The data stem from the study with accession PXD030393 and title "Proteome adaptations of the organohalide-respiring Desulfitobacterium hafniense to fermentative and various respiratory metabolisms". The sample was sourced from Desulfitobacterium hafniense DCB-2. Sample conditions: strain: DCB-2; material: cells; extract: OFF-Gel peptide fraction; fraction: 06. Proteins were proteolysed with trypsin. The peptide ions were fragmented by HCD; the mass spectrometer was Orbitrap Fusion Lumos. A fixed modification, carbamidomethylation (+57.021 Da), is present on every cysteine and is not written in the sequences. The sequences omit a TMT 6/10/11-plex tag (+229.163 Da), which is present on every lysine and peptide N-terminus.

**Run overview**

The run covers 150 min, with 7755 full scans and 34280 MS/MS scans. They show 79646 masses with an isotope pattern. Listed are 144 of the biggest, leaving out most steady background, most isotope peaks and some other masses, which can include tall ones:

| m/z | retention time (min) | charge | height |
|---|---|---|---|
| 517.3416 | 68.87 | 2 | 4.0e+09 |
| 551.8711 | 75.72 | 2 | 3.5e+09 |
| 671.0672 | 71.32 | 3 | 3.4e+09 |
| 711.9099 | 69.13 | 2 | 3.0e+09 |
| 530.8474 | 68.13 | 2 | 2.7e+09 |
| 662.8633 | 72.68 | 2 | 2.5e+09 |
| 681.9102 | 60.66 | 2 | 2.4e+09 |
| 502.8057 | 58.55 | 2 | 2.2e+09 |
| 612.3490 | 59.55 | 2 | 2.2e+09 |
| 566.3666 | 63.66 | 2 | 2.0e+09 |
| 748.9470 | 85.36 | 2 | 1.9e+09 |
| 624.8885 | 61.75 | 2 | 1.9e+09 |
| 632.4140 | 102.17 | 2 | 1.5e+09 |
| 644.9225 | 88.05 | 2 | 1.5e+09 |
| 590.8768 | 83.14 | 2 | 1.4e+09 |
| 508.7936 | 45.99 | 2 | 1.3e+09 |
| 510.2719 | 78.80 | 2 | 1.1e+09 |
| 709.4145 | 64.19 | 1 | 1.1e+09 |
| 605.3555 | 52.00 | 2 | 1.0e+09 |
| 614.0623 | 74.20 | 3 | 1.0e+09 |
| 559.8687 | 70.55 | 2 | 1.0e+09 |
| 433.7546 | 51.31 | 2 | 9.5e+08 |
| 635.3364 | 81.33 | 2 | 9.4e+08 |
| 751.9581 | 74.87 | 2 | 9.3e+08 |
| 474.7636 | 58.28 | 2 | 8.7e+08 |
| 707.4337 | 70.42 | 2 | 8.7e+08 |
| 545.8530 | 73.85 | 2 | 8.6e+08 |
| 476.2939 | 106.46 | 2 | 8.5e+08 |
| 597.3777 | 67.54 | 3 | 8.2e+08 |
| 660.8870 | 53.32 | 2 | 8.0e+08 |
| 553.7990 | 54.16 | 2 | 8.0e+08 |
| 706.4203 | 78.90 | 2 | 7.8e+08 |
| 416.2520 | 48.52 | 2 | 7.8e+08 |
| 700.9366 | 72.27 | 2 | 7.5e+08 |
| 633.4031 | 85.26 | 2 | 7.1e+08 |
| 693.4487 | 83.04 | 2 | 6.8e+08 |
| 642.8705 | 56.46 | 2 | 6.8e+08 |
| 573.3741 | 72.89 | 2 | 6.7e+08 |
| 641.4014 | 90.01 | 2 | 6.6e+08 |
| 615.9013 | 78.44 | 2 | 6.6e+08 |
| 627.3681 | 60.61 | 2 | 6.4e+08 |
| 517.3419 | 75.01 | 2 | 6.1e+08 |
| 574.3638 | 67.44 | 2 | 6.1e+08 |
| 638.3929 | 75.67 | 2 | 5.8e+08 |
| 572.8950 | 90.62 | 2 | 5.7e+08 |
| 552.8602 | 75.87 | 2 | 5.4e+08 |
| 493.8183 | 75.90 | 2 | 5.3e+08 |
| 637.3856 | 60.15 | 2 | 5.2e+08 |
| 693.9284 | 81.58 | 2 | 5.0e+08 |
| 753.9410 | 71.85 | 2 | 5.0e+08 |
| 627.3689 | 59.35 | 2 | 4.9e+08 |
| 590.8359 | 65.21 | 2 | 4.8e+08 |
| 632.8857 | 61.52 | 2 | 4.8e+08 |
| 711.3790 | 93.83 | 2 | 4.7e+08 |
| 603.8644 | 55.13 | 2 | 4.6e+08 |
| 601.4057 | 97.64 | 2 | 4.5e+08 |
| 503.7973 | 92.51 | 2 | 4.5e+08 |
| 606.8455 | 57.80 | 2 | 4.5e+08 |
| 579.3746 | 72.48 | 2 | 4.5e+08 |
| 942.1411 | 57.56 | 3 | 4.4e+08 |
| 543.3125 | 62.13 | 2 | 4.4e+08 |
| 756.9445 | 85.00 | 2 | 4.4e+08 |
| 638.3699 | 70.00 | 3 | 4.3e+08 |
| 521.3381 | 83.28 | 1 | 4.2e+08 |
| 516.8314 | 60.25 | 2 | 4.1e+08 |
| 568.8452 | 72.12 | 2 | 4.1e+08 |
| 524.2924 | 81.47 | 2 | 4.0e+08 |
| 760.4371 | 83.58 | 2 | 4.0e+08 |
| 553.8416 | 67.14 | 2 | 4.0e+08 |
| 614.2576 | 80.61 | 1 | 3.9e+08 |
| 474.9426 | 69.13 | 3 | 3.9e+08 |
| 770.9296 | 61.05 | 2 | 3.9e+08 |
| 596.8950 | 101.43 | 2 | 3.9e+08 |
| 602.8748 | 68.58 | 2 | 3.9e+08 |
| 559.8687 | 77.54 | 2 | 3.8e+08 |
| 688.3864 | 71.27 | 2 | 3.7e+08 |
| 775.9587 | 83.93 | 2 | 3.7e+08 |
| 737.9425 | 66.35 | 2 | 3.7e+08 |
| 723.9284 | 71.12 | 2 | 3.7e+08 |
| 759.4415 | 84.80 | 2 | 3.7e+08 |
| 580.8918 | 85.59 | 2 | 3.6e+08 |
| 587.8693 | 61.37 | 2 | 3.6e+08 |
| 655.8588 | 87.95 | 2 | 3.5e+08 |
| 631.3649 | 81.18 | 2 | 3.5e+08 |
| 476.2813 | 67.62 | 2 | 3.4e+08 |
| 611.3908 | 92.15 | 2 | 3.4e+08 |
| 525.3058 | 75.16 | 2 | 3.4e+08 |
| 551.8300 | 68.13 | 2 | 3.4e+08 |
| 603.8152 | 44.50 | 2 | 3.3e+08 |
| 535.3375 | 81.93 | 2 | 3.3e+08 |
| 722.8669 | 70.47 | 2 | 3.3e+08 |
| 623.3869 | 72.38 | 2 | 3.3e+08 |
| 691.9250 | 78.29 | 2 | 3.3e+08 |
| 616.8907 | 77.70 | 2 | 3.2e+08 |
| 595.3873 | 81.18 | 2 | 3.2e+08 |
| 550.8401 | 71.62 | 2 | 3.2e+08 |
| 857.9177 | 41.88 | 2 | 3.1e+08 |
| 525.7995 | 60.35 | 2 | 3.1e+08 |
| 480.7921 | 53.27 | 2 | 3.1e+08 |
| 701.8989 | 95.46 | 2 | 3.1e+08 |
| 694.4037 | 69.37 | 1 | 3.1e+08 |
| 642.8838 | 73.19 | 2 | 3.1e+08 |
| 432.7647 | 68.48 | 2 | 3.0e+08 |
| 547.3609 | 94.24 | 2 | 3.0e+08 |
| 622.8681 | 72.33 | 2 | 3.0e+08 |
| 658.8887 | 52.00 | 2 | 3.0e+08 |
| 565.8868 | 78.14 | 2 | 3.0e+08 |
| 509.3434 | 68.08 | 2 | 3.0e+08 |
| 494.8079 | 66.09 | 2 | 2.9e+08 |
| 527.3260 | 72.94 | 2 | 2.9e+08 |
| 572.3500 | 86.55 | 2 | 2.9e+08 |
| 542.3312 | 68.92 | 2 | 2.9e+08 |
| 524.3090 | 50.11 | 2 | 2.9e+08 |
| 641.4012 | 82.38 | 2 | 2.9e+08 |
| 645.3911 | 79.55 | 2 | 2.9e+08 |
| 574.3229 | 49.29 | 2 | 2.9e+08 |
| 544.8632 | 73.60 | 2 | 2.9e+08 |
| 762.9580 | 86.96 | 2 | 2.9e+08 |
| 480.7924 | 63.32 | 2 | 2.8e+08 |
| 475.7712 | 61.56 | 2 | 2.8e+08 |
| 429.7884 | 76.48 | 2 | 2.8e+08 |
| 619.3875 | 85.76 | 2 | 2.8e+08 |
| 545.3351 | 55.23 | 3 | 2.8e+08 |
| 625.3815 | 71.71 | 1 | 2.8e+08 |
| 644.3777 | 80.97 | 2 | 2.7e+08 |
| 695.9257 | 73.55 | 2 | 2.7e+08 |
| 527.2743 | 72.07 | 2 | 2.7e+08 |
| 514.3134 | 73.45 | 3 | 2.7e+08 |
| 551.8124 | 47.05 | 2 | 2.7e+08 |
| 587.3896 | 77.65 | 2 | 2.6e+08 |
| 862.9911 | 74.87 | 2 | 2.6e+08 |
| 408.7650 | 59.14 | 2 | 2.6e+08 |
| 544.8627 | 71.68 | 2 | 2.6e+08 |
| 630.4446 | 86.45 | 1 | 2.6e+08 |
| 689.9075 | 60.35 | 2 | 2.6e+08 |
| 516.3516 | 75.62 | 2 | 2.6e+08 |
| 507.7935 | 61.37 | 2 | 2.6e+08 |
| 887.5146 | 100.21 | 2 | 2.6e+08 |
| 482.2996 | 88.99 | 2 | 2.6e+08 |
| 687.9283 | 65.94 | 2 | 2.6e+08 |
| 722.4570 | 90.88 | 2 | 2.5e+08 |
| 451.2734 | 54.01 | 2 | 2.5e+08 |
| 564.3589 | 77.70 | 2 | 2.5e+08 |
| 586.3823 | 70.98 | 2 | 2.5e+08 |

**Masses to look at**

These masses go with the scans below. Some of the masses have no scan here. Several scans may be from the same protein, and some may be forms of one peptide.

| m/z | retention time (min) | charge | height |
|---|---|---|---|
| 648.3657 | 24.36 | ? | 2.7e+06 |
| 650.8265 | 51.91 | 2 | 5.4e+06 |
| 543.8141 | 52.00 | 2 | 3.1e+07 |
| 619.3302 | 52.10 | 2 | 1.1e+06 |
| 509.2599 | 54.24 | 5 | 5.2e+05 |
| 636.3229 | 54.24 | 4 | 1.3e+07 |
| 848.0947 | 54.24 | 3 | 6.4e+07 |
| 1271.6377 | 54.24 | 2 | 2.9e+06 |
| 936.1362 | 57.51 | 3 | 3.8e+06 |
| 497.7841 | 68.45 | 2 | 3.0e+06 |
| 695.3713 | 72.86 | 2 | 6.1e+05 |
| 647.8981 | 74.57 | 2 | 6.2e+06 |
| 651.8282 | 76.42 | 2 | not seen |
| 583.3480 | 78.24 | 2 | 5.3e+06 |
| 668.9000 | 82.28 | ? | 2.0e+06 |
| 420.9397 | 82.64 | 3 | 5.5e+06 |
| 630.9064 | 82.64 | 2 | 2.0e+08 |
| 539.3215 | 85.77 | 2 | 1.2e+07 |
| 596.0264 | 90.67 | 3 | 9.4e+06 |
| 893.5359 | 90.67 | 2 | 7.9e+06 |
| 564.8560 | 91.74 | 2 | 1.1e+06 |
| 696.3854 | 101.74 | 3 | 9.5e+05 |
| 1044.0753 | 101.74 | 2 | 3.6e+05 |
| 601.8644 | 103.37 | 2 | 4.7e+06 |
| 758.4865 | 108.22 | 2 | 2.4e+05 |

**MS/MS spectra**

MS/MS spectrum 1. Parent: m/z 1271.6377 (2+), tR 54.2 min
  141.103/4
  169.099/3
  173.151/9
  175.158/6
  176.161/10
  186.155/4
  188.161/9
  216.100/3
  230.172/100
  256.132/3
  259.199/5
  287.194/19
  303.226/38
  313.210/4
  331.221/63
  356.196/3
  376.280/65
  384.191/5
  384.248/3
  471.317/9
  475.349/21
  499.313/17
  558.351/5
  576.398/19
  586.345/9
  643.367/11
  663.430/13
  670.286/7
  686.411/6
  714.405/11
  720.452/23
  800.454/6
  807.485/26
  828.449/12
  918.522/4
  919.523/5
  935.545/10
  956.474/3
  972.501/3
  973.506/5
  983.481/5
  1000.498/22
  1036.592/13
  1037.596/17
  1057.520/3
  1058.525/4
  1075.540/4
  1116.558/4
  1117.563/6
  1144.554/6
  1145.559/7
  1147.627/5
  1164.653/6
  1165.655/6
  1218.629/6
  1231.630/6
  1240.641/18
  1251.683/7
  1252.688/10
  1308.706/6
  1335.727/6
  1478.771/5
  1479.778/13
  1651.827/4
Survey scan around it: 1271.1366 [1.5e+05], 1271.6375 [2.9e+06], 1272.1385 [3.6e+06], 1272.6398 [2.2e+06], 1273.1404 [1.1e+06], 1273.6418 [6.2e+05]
Fragment annotation:
| m/z | ion |
|---|---|
| 141.103 | internal PA-CO |
| 169.099 | internal PA |
| 216.100 | internal SQ |
| 230.172 | whole tag |
| 256.132 | internal PAS |
| 303.226 | a1 |
| 331.221 | b1 |
| 376.280 | y1 |
| 384.191 | internal PASGA |
| 471.317 | a3 |
| 475.349 | y2 |
| 499.313 | b3 |
| 558.351 | a4 |
| 576.398 | y3 |
| 586.345 | b4 |
| 643.367 | b5 |
| 663.430 | y4 |
| 686.411 | a6 |
| 714.405 | b6 |
| 720.452 | y5 |
| 800.454 | a7 |
| 807.485 | y6 |
| 828.449 | b7 |
| 918.522 | y7-NH3 |
| 935.545 | y7 |
| 972.501 | a9 |
| 983.481 | b9-NH3 |
| 1000.498 | b9 |
| 1036.592 | y8 |
| 1057.520 | b10 |
| 1116.558 | a11 |
| 1144.554 | b11 |
| 1145.559 | b11 isotope |
| 1147.627 | y9-NH3 |
| 1164.653 | y9 |
| 1165.655 | y9 isotope |
| 1251.683 | y10 |
| 1252.688 | y10 isotope |
| 1478.771 | y13-CH4SO |
Peptide call: TPASGANGDGSM[Oxidation]SQTQSGSTVK (confidence 0.99)

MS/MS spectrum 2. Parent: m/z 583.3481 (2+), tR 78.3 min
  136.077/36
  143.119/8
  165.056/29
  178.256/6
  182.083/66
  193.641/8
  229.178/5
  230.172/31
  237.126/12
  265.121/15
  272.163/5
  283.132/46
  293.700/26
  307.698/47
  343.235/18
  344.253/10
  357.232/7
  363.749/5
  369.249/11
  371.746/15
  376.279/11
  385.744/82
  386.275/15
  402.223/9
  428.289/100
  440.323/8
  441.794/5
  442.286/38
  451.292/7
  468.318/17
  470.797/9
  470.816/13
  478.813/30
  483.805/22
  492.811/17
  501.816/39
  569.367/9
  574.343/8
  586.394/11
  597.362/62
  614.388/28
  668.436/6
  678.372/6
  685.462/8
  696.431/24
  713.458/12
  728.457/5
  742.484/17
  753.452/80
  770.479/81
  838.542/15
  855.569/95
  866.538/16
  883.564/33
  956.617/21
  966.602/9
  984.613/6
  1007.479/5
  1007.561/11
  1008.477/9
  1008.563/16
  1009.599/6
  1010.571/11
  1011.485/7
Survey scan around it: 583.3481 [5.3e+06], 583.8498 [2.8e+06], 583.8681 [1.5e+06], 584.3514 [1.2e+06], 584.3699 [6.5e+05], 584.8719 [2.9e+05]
Fragment annotation:
| m/z | ion |
|---|---|
| 136.077 | imm. Y |
| 182.083 | y1 |
| 230.172 | whole tag |
| 265.121 | y2-H2O |
| 272.163 | internal GLT |
| 283.132 | y2 |
| 357.232 | b4^2 |
| 385.744 | b5^2 |
| 386.275 | b1 |
| 442.286 | b6^2 |
| 468.318 | b2-NH3 |
| 483.805 | b7-H2O^2 |
| 492.811 | b7^2 |
| 574.343 | p-H2O^2 |
| 586.394 | a3 |
| 597.362 | b3-NH3 |
| 614.388 | b3 |
| 685.462 | a4 |
| 696.431 | b4-NH3 |
| 713.458 | b4 |
| 742.484 | a5 |
| 753.452 | b5-NH3 |
| 770.479 | b5 |
| 855.569 | a6 |
| 866.538 | b6-NH3 |
| 883.564 | b6 |
| 956.617 | a7 |
| 966.602 | b7-H2O |
| 984.613 | b7 |
Peptide call: RVEVGLTY (confidence 0.99)

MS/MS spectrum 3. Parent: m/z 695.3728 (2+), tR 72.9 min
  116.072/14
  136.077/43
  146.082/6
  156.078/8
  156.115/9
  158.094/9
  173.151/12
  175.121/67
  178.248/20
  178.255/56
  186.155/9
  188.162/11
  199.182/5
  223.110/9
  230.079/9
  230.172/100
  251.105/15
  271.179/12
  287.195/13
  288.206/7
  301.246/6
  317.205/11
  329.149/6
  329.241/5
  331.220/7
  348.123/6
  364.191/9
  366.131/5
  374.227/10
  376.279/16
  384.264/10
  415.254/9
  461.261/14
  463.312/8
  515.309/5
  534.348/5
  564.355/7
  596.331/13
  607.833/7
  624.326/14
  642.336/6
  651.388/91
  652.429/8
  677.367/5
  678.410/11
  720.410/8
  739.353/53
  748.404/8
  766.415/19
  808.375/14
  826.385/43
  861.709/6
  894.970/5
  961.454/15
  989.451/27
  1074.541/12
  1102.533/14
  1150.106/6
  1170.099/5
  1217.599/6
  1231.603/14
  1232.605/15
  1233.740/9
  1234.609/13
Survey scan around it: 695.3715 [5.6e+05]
Fragment annotation:
| m/z | ion |
|---|---|
| 136.077 | imm. Y |
| 158.094 | y1-NH3 |
| 175.121 | y1 |
| 223.110 | internal SY-CO |
| 230.172 | whole tag |
| 251.105 | internal SY |
| 271.179 | y2-NH3 |
| 287.195 | b1 |
| 288.206 | y2 |
| 348.123 | internal SYN[Deamidated]-H2O |
| 364.191 | internal SYL |
| 366.131 | internal SYN[Deamidated] |
| 374.227 | b2 |
| 384.264 | y3-NH3 |
| 461.261 | b3 |
| 564.355 | y4 |
| 596.331 | a4 |
| 624.326 | b4 |
| 651.388 | y5 |
| 739.353 | b5 |
| 748.404 | y6-H2O |
| 766.415 | y6 |
| 808.375 | b6-H2O |
| 826.385 | b6 |
| 961.454 | a7 |
| 989.451 | b7 |
| 1074.541 | a8 |
| 1102.533 | b8 |
Peptide call: GSSYN[Deamidated]SYLIR (confidence 0.99)

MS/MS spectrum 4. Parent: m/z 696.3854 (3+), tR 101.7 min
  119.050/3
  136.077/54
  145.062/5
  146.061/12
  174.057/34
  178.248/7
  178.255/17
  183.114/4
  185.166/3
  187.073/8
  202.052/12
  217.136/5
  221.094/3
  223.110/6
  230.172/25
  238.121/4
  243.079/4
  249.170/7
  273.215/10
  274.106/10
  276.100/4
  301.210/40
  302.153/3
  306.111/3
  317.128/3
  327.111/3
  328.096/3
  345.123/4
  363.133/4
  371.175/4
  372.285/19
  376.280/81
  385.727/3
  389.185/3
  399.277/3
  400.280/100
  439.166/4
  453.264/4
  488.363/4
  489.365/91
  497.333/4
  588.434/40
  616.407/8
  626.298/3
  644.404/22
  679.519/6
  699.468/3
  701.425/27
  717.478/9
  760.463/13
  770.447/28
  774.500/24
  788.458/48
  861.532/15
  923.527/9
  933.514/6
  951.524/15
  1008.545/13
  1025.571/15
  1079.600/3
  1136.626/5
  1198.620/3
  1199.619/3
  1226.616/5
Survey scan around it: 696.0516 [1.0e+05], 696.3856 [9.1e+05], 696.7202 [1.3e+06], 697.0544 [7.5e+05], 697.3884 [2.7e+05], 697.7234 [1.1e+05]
Fragment annotation:
| m/z | ion |
|---|---|
| 136.077 | imm. Y |
| 145.062 | internal GS |
| 187.073 | internal GE |
| 221.094 | internal YG |
| 230.172 | whole tag |
| 273.215 | a1 |
| 274.106 | internal SGE |
| 276.100 | internal GW[Dioxidation] |
| 301.210 | b1 |
| 302.153 | internal PFG |
| 306.111 | internal W[Dioxidation]S |
| 345.123 | internal GW[Dioxidation]S-H2O |
| 363.133 | internal GW[Dioxidation]S |
| 372.285 | a2 |
| 376.280 | y1 |
| 389.185 | internal PFGS |
| 400.280 | b2 |
| 439.166 | internal YGW[Dioxidation] |
| 489.365 | y2 |
| 497.333 | b3 |
| 588.434 | y3 |
| 616.407 | a4 |
| 644.404 | b4 |
| 699.468 | y4-H2O |
| 701.425 | b5 |
| 717.478 | y4 |
| 760.463 | a6 |
| 770.447 | b6-H2O |
| 774.500 | y5 |
| 788.458 | b6 |
| 861.532 | y6 |
| 923.527 | a7 |
| 933.514 | b7-H2O |
| 951.524 | b7 |
| 1008.545 | b8 |
| 1079.600 | y7 |
| 1136.626 | y8 |
| 1198.620 | a9 |
| 1199.619 | a9 isotope |
| 1226.616 | b9 |
Peptide call: AVPFGSYGW[Dioxidation]SGEVIK (confidence 0.90)

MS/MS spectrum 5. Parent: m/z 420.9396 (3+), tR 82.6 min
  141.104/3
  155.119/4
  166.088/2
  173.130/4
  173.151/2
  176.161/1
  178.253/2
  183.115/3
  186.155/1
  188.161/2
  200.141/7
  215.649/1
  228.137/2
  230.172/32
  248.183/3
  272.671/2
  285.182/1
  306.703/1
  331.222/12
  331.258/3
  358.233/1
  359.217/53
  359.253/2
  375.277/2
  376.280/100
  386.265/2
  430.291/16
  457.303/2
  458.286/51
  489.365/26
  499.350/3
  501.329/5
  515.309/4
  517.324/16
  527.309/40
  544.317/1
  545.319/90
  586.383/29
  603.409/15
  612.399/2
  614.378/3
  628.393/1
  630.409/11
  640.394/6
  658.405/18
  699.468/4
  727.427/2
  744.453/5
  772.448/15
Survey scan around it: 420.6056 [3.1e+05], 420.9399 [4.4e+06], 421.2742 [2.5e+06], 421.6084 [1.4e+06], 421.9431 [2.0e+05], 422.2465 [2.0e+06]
Fragment annotation:
| m/z | ion |
|---|---|
| 200.141 | internal LN-CO |
| 228.137 | internal LN |
| 230.172 | whole tag |
| 331.222 | a1 |
| 359.217 | b1 |
| 359.253 | y1-NH3 |
| 376.280 | y1 |
| 430.291 | a2 |
| 458.286 | b2 |
| 489.365 | y2 |
| 517.324 | a3 |
| 527.309 | b3-H2O |
| 545.319 | b3 |
| 586.383 | y3-NH3 |
| 603.409 | y3 |
| 630.409 | a4 |
| 640.394 | b4-H2O |
| 658.405 | b4 |
| 699.468 | y4-NH3 |
| 744.453 | a5 |
| 772.448 | b5 |
Peptide call: EVSLNIK (confidence 0.99)

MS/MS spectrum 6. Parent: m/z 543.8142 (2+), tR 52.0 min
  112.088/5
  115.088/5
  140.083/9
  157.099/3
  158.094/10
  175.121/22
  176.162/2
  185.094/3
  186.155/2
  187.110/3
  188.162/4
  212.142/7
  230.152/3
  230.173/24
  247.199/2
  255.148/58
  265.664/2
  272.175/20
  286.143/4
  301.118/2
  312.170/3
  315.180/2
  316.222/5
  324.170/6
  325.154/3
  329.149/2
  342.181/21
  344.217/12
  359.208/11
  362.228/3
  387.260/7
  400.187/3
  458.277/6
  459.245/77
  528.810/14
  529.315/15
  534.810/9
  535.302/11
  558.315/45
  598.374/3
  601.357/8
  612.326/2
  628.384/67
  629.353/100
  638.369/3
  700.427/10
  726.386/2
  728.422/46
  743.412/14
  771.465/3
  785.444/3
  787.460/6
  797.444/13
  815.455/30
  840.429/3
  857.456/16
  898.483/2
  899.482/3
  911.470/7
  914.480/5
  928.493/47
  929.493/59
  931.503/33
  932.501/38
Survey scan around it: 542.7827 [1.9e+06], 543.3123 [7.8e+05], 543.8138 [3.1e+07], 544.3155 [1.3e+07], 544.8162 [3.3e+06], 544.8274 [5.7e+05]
Fragment annotation:
| m/z | ion |
|---|---|
| 112.088 | imm. R-NH3 |
| 157.099 | internal SP-CO |
| 158.094 | y1-NH3 |
| 175.121 | y1 |
| 185.094 | internal SP |
| 187.110 | internal VS |
| 230.173 | whole tag |
| 255.148 | y2-NH3 |
| 272.175 | y2 |
| 286.143 | internal DVA |
| 316.222 | a1 |
| 342.181 | y3-NH3 |
| 344.217 | b1 |
| 359.208 | y3 |
| 458.277 | y4 |
| 459.245 | b2 |
| 529.315 | y5 |
| 534.810 | p-H2O^2 |
| 535.302 | p-NH3^2 |
| 558.315 | b3 |
| 601.357 | a4 |
| 612.326 | b4-NH3 |
| 628.384 | y6 |
| 629.353 | b4 |
| 700.427 | a5 |
| 726.386 | y7-NH3 |
| 728.422 | b5 |
| 743.412 | y7 |
| 787.460 | a6 |
| 797.444 | b6-H2O |
| 815.455 | b6 |
Peptide call: NDVAVSPR (confidence 0.99)

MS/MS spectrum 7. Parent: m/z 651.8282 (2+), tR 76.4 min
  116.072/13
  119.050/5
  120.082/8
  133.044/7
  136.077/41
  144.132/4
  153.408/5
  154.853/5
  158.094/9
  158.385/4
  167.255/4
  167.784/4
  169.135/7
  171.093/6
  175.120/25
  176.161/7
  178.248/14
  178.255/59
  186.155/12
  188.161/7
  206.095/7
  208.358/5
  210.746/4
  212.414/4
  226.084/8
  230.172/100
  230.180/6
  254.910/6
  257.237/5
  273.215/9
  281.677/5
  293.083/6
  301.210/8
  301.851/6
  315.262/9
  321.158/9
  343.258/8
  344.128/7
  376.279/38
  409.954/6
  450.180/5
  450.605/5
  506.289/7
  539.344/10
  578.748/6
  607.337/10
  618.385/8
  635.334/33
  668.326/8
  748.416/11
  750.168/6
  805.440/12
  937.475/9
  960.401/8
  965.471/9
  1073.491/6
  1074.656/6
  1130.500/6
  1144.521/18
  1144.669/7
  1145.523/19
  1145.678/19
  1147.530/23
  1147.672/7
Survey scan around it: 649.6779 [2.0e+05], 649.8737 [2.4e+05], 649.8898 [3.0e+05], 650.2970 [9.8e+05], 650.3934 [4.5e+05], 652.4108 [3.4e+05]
Fragment annotation:
| m/z | ion |
|---|---|
| 133.044 | imm. C(cam) |
| 136.077 | imm. Y |
| 158.094 | y1-NH3 |
| 175.120 | y1 |
| 230.172 | whole tag |
| 315.262 | a1 |
| 321.158 | y2-NH3 |
| 343.258 | b1 |
| 506.289 | b2 |
| 607.337 | a3 |
| 635.334 | b3 |
| 668.326 | y5 |
| 748.416 | b4 |
| 805.440 | b5 |
| 937.475 | a6 |
| 960.401 | y7 |
| 965.471 | b6 |
Peptide call: LM[Dioxidation]EIGCYR (confidence 0.90)

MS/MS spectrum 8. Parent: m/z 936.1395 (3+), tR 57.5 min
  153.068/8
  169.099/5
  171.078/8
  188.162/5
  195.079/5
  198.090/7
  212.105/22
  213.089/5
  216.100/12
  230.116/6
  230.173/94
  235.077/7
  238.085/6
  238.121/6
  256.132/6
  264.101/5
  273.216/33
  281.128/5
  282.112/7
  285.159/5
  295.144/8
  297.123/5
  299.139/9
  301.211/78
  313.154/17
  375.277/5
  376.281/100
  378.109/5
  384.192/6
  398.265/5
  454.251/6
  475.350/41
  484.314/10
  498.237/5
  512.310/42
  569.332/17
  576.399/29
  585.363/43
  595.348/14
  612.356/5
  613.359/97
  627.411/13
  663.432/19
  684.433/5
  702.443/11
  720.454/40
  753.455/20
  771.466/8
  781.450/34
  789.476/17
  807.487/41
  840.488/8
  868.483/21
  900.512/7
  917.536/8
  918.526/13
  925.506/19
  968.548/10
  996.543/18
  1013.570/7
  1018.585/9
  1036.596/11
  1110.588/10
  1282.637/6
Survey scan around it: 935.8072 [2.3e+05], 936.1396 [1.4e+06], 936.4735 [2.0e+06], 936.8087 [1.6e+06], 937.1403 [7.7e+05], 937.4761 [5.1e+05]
Fragment annotation: no ion series assigned
Peptide call: unknown

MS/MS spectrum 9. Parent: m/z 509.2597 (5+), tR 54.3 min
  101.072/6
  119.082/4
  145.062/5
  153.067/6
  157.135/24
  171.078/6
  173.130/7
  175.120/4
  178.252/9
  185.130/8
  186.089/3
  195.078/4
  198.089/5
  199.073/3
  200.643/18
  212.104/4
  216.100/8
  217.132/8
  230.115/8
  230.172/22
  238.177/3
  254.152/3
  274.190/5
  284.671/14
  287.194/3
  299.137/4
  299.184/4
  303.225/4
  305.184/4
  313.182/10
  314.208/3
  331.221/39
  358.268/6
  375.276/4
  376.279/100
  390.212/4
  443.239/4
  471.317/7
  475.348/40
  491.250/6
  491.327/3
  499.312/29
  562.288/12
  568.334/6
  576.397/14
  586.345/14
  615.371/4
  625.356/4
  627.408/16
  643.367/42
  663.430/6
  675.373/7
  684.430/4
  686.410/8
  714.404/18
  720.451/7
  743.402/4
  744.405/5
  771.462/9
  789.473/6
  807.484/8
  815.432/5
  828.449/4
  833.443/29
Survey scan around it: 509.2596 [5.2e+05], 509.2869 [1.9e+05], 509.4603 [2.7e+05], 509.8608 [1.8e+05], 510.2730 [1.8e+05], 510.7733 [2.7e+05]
The same neutral mass as scan 1, in a different charge state and at about the same time. Recurring here: that scan's b6, b7, y1, y2, y3, y4, y5 and y6.
Fragment annotation:
| m/z | ion |
|---|---|
| 101.072 | imm. Q |
| 145.062 | internal SG |
| 186.089 | internal AN |
| 198.089 | internal SQ-H2O |
| 212.104 | internal QT-H2O |
| 216.100 | internal SQ |
| 230.115 | internal QT |
| 230.172 | whole tag |
| 238.177 | y2^2 |
| 303.225 | a1 |
| 331.221 | b1 |
| 358.268 | y1-H2O |
| 376.279 | y1 |
| 471.317 | a3 |
| 475.348 | y2 |
| 499.312 | b3 |
| 568.334 | b4-H2O |
| 576.397 | y3 |
| 586.345 | b4 |
| 615.371 | a5 |
| 625.356 | b5-H2O |
| 643.367 | b5 |
| 663.430 | y4 |
| 686.410 | a6 |
| 714.404 | b6 |
| 720.451 | y5 |
| 789.473 | y6-H2O |
| 807.484 | y6 |
| 828.449 | b7 |
Peptide call: TPASGANGDGSM[Oxidation]SQTQSGSTVK (confidence 0.99)

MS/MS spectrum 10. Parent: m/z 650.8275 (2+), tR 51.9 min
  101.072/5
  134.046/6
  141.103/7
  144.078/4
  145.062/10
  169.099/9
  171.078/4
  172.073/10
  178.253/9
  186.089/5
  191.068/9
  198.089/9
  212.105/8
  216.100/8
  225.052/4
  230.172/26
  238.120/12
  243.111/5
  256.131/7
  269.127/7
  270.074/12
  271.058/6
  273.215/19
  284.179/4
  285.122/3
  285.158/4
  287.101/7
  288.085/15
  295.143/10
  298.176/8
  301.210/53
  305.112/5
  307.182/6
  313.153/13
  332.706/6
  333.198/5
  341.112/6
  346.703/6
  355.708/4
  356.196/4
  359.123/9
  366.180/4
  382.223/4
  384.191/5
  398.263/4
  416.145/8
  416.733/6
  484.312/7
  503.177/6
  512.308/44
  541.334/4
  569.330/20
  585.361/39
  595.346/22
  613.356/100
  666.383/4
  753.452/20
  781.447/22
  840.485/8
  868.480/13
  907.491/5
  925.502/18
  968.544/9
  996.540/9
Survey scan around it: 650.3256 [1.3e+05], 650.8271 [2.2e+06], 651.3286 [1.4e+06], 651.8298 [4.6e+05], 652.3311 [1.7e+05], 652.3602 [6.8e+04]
Fragment annotation:
| m/z | ion |
|---|---|
| 134.046 | y1 |
| 141.103 | internal PA-CO |
| 144.078 | internal NG-CO |
| 145.062 | internal SG |
| 169.099 | internal PA |
| 172.073 | internal NG |
| 186.089 | internal AN |
| 191.068 | y2 |
| 198.089 | internal NT-H2O |
| 212.105 | internal PN |
| 216.100 | internal NT |
| 230.172 | whole tag |
| 238.120 | internal PAS-H2O |
| 243.111 | internal GAN |
| 256.131 | internal PAS |
| 273.215 | a1 |
| 287.101 | y3-H2O |
| 288.085 | y3-NH3 |
| 295.143 | internal PNT-H2O |
| 301.210 | b1 |
| 305.112 | y3 |
| 313.153 | internal PNT |
| 359.123 | y4-NH3 |
| 384.191 | internal NTPA |
| 398.263 | b2 |
| 416.145 | y5-NH3 |
| 484.312 | a3 |
| 503.177 | y6-NH3 |
| 512.308 | b3 |
| 585.361 | a4 |
| 595.346 | b4-H2O |
| 613.356 | b4 |
| 753.452 | a6 |
| 781.447 | b6 |
| 840.485 | a7 |
| 868.480 | b7 |
| 907.491 | b8-H2O |
| 925.502 | b8 |
| 968.544 | a9 |
| 996.540 | b9 |
Peptide call: APNTPASGANGD (confidence 0.99)

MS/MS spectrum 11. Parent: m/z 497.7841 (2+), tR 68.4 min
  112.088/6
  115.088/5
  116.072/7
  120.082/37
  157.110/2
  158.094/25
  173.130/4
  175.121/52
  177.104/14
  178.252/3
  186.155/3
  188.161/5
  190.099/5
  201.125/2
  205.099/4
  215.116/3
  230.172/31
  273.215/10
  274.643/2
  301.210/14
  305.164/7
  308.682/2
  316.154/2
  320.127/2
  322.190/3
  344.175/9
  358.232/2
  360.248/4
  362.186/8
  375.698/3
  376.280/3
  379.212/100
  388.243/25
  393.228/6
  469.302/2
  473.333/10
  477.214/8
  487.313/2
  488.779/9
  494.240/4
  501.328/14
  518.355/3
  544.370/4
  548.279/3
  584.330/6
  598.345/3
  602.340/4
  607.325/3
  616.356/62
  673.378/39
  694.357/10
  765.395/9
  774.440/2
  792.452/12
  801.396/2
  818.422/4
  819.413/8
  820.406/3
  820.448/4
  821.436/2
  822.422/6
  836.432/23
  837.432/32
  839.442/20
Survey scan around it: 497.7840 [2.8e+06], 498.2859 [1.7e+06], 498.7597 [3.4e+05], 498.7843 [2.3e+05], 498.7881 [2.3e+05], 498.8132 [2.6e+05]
Fragment annotation:
| m/z | ion |
|---|---|
| 112.088 | imm. R-NH3 |
| 120.082 | imm. F |
| 157.110 | y1-H2O |
| 158.094 | y1-NH3 |
| 173.130 | internal SI-CO |
| 175.121 | y1 |
| 177.104 | internal GF-CO |
| 201.125 | internal SI |
| 205.099 | internal GF |
| 230.172 | whole tag |
| 273.215 | a1 |
| 301.210 | b1 |
| 305.164 | y2-NH3 |
| 316.154 | internal SID |
| 320.127 | internal DGF |
| 322.190 | y2 |
| 360.248 | a2 |
| 362.186 | y3-NH3 |
| 379.212 | y3 |
| 388.243 | b2 |
| 473.333 | a3 |
| 477.214 | y4-NH3 |
| 488.779 | p-H2O^2 |
| 494.240 | y4 |
| 501.328 | b3 |
| 598.345 | b4-H2O |
| 607.325 | y5 |
| 616.356 | b4 |
| 673.378 | b5 |
| 694.357 | y6 |
| 792.452 | a6 |
| 820.448 | b6 |
Peptide call: ASIDGFR (confidence 0.99)

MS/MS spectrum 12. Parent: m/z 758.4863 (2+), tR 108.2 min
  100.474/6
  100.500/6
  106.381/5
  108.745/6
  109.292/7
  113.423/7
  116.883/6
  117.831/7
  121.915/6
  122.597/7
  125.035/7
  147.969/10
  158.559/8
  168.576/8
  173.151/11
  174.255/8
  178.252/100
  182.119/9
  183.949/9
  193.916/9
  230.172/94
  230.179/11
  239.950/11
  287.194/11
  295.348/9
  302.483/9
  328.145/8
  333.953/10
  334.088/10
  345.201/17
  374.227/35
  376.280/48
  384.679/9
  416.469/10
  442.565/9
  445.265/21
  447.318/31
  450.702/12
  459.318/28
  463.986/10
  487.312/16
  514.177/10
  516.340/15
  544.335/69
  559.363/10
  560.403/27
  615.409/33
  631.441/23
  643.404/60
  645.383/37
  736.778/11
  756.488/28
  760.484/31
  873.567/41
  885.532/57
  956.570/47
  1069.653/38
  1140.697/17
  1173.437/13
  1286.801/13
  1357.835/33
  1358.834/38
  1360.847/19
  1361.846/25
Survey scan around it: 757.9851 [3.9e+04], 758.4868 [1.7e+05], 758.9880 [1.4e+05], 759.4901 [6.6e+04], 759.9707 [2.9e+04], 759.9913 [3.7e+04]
Fragment annotation:
| m/z | ion |
|---|---|
| 230.172 | whole tag |
| 376.280 | y1 |
| 447.318 | y2 |
| 560.403 | y3 |
| 615.409 | a4 |
| 631.441 | y4 |
| 643.404 | b4 |
| 756.488 | b5 |
| 760.484 | y5 |
| 873.567 | y6 |
| 885.532 | b6 |
| 956.570 | b7 |
| 1069.653 | b8 |
| 1140.697 | b9 |
Peptide call: VTVNIEALAK (confidence 0.40); or VTVINEALAK (confidence 0.35); or none of these (confidence 0.25)

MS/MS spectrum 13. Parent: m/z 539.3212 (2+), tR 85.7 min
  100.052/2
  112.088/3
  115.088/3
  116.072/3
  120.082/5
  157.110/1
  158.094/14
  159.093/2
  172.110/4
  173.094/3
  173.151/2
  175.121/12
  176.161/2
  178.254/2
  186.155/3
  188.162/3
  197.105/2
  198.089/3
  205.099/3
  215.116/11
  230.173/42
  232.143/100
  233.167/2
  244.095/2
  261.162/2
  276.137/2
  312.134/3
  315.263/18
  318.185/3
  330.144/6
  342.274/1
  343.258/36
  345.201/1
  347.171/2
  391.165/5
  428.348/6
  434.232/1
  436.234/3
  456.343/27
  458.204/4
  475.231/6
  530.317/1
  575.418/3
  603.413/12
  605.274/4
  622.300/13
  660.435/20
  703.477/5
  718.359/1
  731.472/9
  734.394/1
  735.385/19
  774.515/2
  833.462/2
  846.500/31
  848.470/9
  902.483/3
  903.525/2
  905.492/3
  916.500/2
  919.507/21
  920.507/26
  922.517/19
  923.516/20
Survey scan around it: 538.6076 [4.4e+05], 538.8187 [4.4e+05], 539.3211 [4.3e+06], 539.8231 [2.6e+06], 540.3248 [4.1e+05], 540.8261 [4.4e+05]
Fragment annotation:
| m/z | ion |
|---|---|
| 112.088 | imm. R-NH3 |
| 120.082 | imm. F |
| 157.110 | y1-H2O |
| 158.094 | y1-NH3 |
| 175.121 | y1 |
| 205.099 | internal FG |
| 215.116 | y2-NH3 |
| 230.173 | whole tag |
| 232.143 | y2 |
| 233.167 | internal IF-CO |
| 244.095 | internal GAD |
| 261.162 | internal IF |
| 276.137 | internal FGA |
| 315.263 | a1 |
| 318.185 | internal IFG |
| 330.144 | y3-NH3 |
| 343.258 | b1 |
| 347.171 | y3 |
| 391.165 | internal FGAD |
| 428.348 | a2 |
| 456.343 | b2 |
| 458.204 | y5-NH3 |
| 475.231 | y5 |
| 530.317 | p-H2O^2 |
| 575.418 | a3 |
| 603.413 | b3 |
| 605.274 | y6-NH3 |
| 622.300 | y6 |
| 660.435 | b4 |
| 703.477 | a5 |
| 718.359 | y7-NH3 |
| 731.472 | b5 |
| 735.385 | y7 |
| 846.500 | b6 |
| 903.525 | b7 |
Peptide call: LIFGADGR (confidence 0.99)

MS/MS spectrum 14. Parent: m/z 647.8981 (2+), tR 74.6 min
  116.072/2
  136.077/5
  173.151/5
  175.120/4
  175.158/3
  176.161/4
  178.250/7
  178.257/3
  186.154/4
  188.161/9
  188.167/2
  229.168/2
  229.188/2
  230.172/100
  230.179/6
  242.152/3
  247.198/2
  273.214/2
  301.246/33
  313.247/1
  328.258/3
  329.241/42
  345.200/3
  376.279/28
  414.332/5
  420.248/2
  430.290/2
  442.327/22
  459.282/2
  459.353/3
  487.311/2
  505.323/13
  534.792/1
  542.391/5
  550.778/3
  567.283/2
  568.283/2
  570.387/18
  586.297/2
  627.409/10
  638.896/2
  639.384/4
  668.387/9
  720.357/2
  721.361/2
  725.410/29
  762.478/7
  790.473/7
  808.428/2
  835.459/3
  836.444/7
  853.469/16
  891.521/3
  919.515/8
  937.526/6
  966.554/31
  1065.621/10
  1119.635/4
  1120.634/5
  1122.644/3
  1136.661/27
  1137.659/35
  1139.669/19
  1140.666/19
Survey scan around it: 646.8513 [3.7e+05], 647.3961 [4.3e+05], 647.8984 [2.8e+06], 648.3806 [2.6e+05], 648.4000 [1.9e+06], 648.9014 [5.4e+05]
Fragment annotation:
| m/z | ion |
|---|---|
| 136.077 | imm. Y |
| 230.172 | whole tag |
| 242.152 | internal LQ |
| 301.246 | a1 |
| 329.241 | b1 |
| 376.279 | y1 |
| 414.332 | a2 |
| 442.327 | b2 |
| 487.311 | y2-H2O |
| 505.323 | y2 |
| 542.391 | a3 |
| 570.387 | b3 |
| 627.409 | b4 |
| 638.896 | p-H2O^2 |
| 639.384 | p-NH3^2 |
| 668.387 | y3 |
| 725.410 | y4 |
| 762.478 | a5 |
| 790.473 | b5 |
| 835.459 | y5-H2O |
| 836.444 | y5-NH3 |
| 853.469 | y5 |
| 891.521 | a6 |
| 919.515 | b6 |
| 966.554 | y6 |
Peptide call: VLQGYEK (confidence 0.99)

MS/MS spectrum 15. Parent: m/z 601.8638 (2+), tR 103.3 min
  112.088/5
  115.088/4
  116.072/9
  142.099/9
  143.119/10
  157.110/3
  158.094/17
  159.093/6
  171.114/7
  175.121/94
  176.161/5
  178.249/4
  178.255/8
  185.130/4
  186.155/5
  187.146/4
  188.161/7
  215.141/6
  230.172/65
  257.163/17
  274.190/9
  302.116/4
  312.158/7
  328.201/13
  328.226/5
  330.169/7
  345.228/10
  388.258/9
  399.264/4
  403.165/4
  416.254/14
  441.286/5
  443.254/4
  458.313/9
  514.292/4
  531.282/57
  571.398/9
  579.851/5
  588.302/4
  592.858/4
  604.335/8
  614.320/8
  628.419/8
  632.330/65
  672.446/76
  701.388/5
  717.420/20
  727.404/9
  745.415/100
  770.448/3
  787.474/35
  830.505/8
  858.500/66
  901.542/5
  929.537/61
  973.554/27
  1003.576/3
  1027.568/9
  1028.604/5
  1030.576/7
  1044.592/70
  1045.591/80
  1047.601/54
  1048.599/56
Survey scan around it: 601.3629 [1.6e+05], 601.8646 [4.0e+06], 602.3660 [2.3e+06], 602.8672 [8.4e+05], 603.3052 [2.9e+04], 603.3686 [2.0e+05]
Fragment annotation:
| m/z | ion |
|---|---|
| 112.088 | imm. R-NH3 |
| 143.119 | internal AV-CO |
| 157.110 | y1-H2O |
| 158.094 | y1-NH3 |
| 159.093 | imm. W |
| 171.114 | internal AV |
| 175.121 | y1 |
| 185.130 | internal LA |
| 187.146 | internal TL-CO |
| 215.141 | internal TL |
| 230.172 | whole tag |
| 257.163 | y2-NH3 |
| 274.190 | y2 |
| 312.158 | internal DTL-H2O |
| 328.201 | y3-NH3 |
| 328.226 | internal TLL |
| 330.169 | internal DTL |
| 345.228 | y3 |
| 388.258 | a1 |
| 399.264 | internal TLLA |
| 416.254 | b1 |
| 441.286 | y4-NH3 |
| 443.254 | internal DTLL |
| 458.313 | y4 |
| 531.282 | b2 |
| 571.398 | y5 |
| 592.858 | p-H2O^2 |
| 604.335 | a3 |
| 614.320 | b3-H2O |
| 632.330 | b3 |
| 672.446 | y6 |
| 717.420 | a4 |
| 727.404 | b4-H2O |
| 745.415 | b4 |
| 770.448 | y7-NH3 |
| 787.474 | y7 |
| 830.505 | a5 |
| 858.500 | b5 |
| 901.542 | a6 |
| 929.537 | b6 |
| 1028.604 | b7 |
Peptide call: WDTLLAVR (confidence 0.99)

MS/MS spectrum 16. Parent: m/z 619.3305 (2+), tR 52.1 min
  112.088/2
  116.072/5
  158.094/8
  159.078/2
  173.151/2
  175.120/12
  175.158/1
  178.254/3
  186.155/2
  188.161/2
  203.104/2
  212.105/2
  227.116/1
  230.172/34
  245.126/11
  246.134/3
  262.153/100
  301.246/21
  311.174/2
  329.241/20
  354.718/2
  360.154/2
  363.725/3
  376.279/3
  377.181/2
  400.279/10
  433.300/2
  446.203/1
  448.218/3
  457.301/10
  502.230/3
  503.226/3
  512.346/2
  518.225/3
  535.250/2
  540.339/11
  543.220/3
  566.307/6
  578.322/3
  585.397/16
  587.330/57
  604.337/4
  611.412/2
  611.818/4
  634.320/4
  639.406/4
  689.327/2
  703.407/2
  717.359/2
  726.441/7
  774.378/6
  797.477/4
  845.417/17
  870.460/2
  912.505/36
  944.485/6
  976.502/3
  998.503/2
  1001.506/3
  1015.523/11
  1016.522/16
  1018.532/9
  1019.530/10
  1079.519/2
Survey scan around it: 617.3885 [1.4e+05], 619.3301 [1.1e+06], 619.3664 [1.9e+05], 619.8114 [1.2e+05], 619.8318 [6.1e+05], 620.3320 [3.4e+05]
Fragment annotation:
| m/z | ion |
|---|---|
| 112.088 | imm. R-NH3 |
| 158.094 | y1-NH3 |
| 159.078 | internal SA |
| 175.120 | y1 |
| 230.172 | whole tag |
| 245.126 | y2-NH3 |
| 262.153 | y2 |
| 301.246 | a1 |
| 329.241 | b1 |
| 360.154 | y3-NH3 |
| 377.181 | y3 |
| 400.279 | b2 |
| 446.203 | y9-H2O^2 |
| 448.218 | y4 |
| 457.301 | b3 |
| 518.225 | y5-NH3 |
| 535.250 | y5 |
| 540.339 | b4-CH4SO |
| 587.330 | p-CH4SO^2 |
| 604.337 | b4 |
| 634.320 | y6 |
| 639.406 | b5-CH4SO |
| 703.407 | b5 |
| 717.359 | y7-CH4SO |
| 726.441 | b6-CH4SO |
| 774.378 | y8-CH4SO |
| 797.477 | b7-CH4SO |
| 845.417 | y9-CH4SO |
| 912.505 | b8-CH4SO |
| 976.502 | b8 |
Peptide call: VAGM[Oxidation]VSADSR (confidence 0.99)

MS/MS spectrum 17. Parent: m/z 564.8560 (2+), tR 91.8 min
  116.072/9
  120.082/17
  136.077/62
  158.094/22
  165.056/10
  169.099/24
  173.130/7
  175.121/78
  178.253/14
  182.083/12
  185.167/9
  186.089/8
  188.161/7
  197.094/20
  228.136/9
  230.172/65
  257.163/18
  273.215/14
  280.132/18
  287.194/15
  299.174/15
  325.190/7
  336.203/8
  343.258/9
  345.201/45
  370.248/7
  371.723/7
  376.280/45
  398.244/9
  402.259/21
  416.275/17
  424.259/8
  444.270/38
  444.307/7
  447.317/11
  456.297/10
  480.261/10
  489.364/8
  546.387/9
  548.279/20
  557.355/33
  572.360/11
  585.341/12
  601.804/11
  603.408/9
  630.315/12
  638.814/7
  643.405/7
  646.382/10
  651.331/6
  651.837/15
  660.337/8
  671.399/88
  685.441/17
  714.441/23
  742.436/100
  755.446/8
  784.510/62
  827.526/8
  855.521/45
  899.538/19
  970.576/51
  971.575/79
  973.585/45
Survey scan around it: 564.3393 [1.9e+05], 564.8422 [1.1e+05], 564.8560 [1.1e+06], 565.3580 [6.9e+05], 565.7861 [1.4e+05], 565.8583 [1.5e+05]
Fragment annotation:
| m/z | ion |
|---|---|
| 158.094 | y1-NH3 |
| 175.121 | y1 |
| 186.089 | internal NA |
| 228.136 | internal LN |
| 230.172 | whole tag |
| 257.163 | y2-NH3 |
| 299.174 | internal LNA |
| 345.201 | b1 |
| 370.248 | y3-NH3 |
| 398.244 | internal VLNA |
| 416.275 | a2 |
| 444.270 | b2 |
| 557.355 | b3 |
| 572.360 | y5 |
| 643.405 | a4 |
| 671.399 | b4 |
| 685.441 | y6 |
| 714.441 | a5 |
| 742.436 | b5 |
| 784.510 | y7 |
| 827.526 | a6 |
| 855.521 | b6 |
Peptide call: DVLNALVR (confidence 0.99)

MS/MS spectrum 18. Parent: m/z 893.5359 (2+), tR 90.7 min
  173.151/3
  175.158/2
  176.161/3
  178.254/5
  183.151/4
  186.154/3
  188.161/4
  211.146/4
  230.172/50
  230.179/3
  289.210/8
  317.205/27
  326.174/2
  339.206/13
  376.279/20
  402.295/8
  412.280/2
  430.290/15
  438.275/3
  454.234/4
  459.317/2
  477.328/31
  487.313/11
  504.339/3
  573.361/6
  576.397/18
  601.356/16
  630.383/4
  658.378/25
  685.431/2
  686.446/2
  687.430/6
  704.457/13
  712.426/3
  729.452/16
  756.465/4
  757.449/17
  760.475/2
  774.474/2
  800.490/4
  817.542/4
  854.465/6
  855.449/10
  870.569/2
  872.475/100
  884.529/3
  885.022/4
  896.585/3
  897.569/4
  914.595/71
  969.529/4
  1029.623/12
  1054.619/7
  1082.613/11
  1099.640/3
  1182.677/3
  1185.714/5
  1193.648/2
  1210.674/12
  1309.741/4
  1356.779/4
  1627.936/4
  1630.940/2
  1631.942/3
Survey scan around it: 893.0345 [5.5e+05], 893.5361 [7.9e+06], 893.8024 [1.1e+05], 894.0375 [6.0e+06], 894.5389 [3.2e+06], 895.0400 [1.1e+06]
Fragment annotation:
| m/z | ion |
|---|---|
| 183.151 | internal PL-CO |
| 211.146 | internal PL |
| 230.172 | whole tag |
| 289.210 | a1 |
| 317.205 | b1 |
| 326.174 | internal DPL |
| 339.206 | internal PLQ |
| 376.279 | y1 |
| 402.295 | a2 |
| 412.280 | b2-H2O |
| 430.290 | b2 |
| 438.275 | internal PLQV |
| 454.234 | internal DPLQ |
| 459.317 | a3 |
| 477.328 | y2 |
| 487.313 | b3 |
| 573.361 | a4 |
| 576.397 | y3 |
| 601.356 | b4 |
| 630.383 | a5 |
| 658.378 | b5 |
| 686.446 | y4-H2O |
| 687.430 | y4-NH3 |
| 704.457 | y4 |
| 729.452 | a6 |
| 757.449 | b6 |
| 817.542 | y5 |
| 854.465 | b7-H2O |
| 855.449 | b7-NH3 |
| 872.475 | b7 |
| 884.529 | p-H2O^2 |
| 885.022 | p-NH3^2 |
| 896.585 | y6-H2O |
| 897.569 | y6-NH3 |
| 914.595 | y6 |
| 969.529 | b8 |
| 1029.623 | y7 |
| 1054.619 | a9 |
| 1082.613 | b9 |
| 1182.677 | a10 |
| 1185.714 | y9 |
| 1193.648 | b10-NH3 |
| 1210.674 | b10 |
| 1309.741 | b11 |
| 1356.779 | y11 |
Peptide call: SLGNGVDPLQVTK (confidence 0.99)

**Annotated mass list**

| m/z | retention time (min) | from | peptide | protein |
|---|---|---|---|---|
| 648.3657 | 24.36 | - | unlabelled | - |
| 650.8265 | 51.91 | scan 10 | APNTPASGANGD | Protease 1 (P15636) of Achromobacter lyticus, a contaminant |
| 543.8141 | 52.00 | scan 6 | NDVAVSPR | ileS |
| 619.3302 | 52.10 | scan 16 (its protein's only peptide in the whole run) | VAGM[Oxidation]VSADSR | Uncharacterized protein (B8FZM7) (rests on one peptide) |
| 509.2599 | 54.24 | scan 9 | TPASGANGDGSM[Oxidation]SQTQSGSTVK | Protease 1 (P15636) of Achromobacter lyticus, a contaminant |
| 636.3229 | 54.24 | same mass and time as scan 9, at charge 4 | TPASGANGDGSM[Oxidation]SQTQSGSTVK | Protease 1 (P15636) of Achromobacter lyticus, a contaminant |
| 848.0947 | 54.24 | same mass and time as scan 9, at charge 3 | TPASGANGDGSM[Oxidation]SQTQSGSTVK | Protease 1 (P15636) of Achromobacter lyticus, a contaminant |
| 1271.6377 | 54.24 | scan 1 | TPASGANGDGSM[Oxidation]SQTQSGSTVK | Protease 1 (P15636) of Achromobacter lyticus, a contaminant |
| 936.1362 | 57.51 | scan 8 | unlabelled | - |
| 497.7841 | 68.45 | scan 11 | ASIDGFR | ileS |
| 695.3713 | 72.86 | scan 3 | GSSYN[Deamidated]SYLIR | Beta-lactamase domain protein (B8G130) |
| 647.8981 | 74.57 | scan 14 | VLQGYEK | ileS |
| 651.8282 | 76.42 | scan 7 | LM[Dioxidation]EIGCYR | rpsM |
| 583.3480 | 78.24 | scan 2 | RVEVGLTY | rpsM |
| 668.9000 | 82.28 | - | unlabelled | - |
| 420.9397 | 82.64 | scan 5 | EVSLNIK | rpsM |
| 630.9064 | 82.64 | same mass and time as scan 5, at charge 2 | EVSLNIK | rpsM |
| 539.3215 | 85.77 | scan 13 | LIFGADGR | FAD-dependent pyridine nucleotide-disulphide oxidoreductase (B8FP32) |
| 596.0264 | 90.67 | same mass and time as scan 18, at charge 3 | SLGNGVDPLQVTK | ileS |
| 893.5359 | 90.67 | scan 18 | SLGNGVDPLQVTK | ileS |
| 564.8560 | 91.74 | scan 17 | DVLNALVR | ileS |
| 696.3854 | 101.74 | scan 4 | AVPFGSYGW[Dioxidation]SGEVIK | Beta-lactamase domain protein (B8G130) |
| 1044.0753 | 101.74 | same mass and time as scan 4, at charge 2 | AVPFGSYGW[Dioxidation]SGEVIK | Beta-lactamase domain protein (B8G130) |
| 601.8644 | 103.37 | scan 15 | WDTLLAVR | ileS |
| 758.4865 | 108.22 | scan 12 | VTVNIEALAK (only a guess) | - |

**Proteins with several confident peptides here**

- Scans 1, 9 and 10: 2 peptides of Protease 1 (P15636, Achromobacter lyticus), a common contaminant. These scans cover residues 287-311 of its 653 residues.
- Scans 2, 5 and 7: 3 peptides of Small ribosomal subunit protein uS13 (rpsM, B8G1Z1). These scans cover residues 14-21, 73-79 and 81-88 of its 123 residues.
- Scans 3 and 4: 2 peptides of Beta-lactamase domain protein (Dhaf_1187, B8G130). These scans cover residues 32-41 and 338-352 of its 396 residues.
- Scans 6, 11, 14, 15, 17 and 18: 6 peptides of Isoleucine--tRNA ligase (ileS, B8FT35). These scans cover residues 413-419, 598-610, 628-635, 691-697, 746-753 and 800-807 of its 922 residues.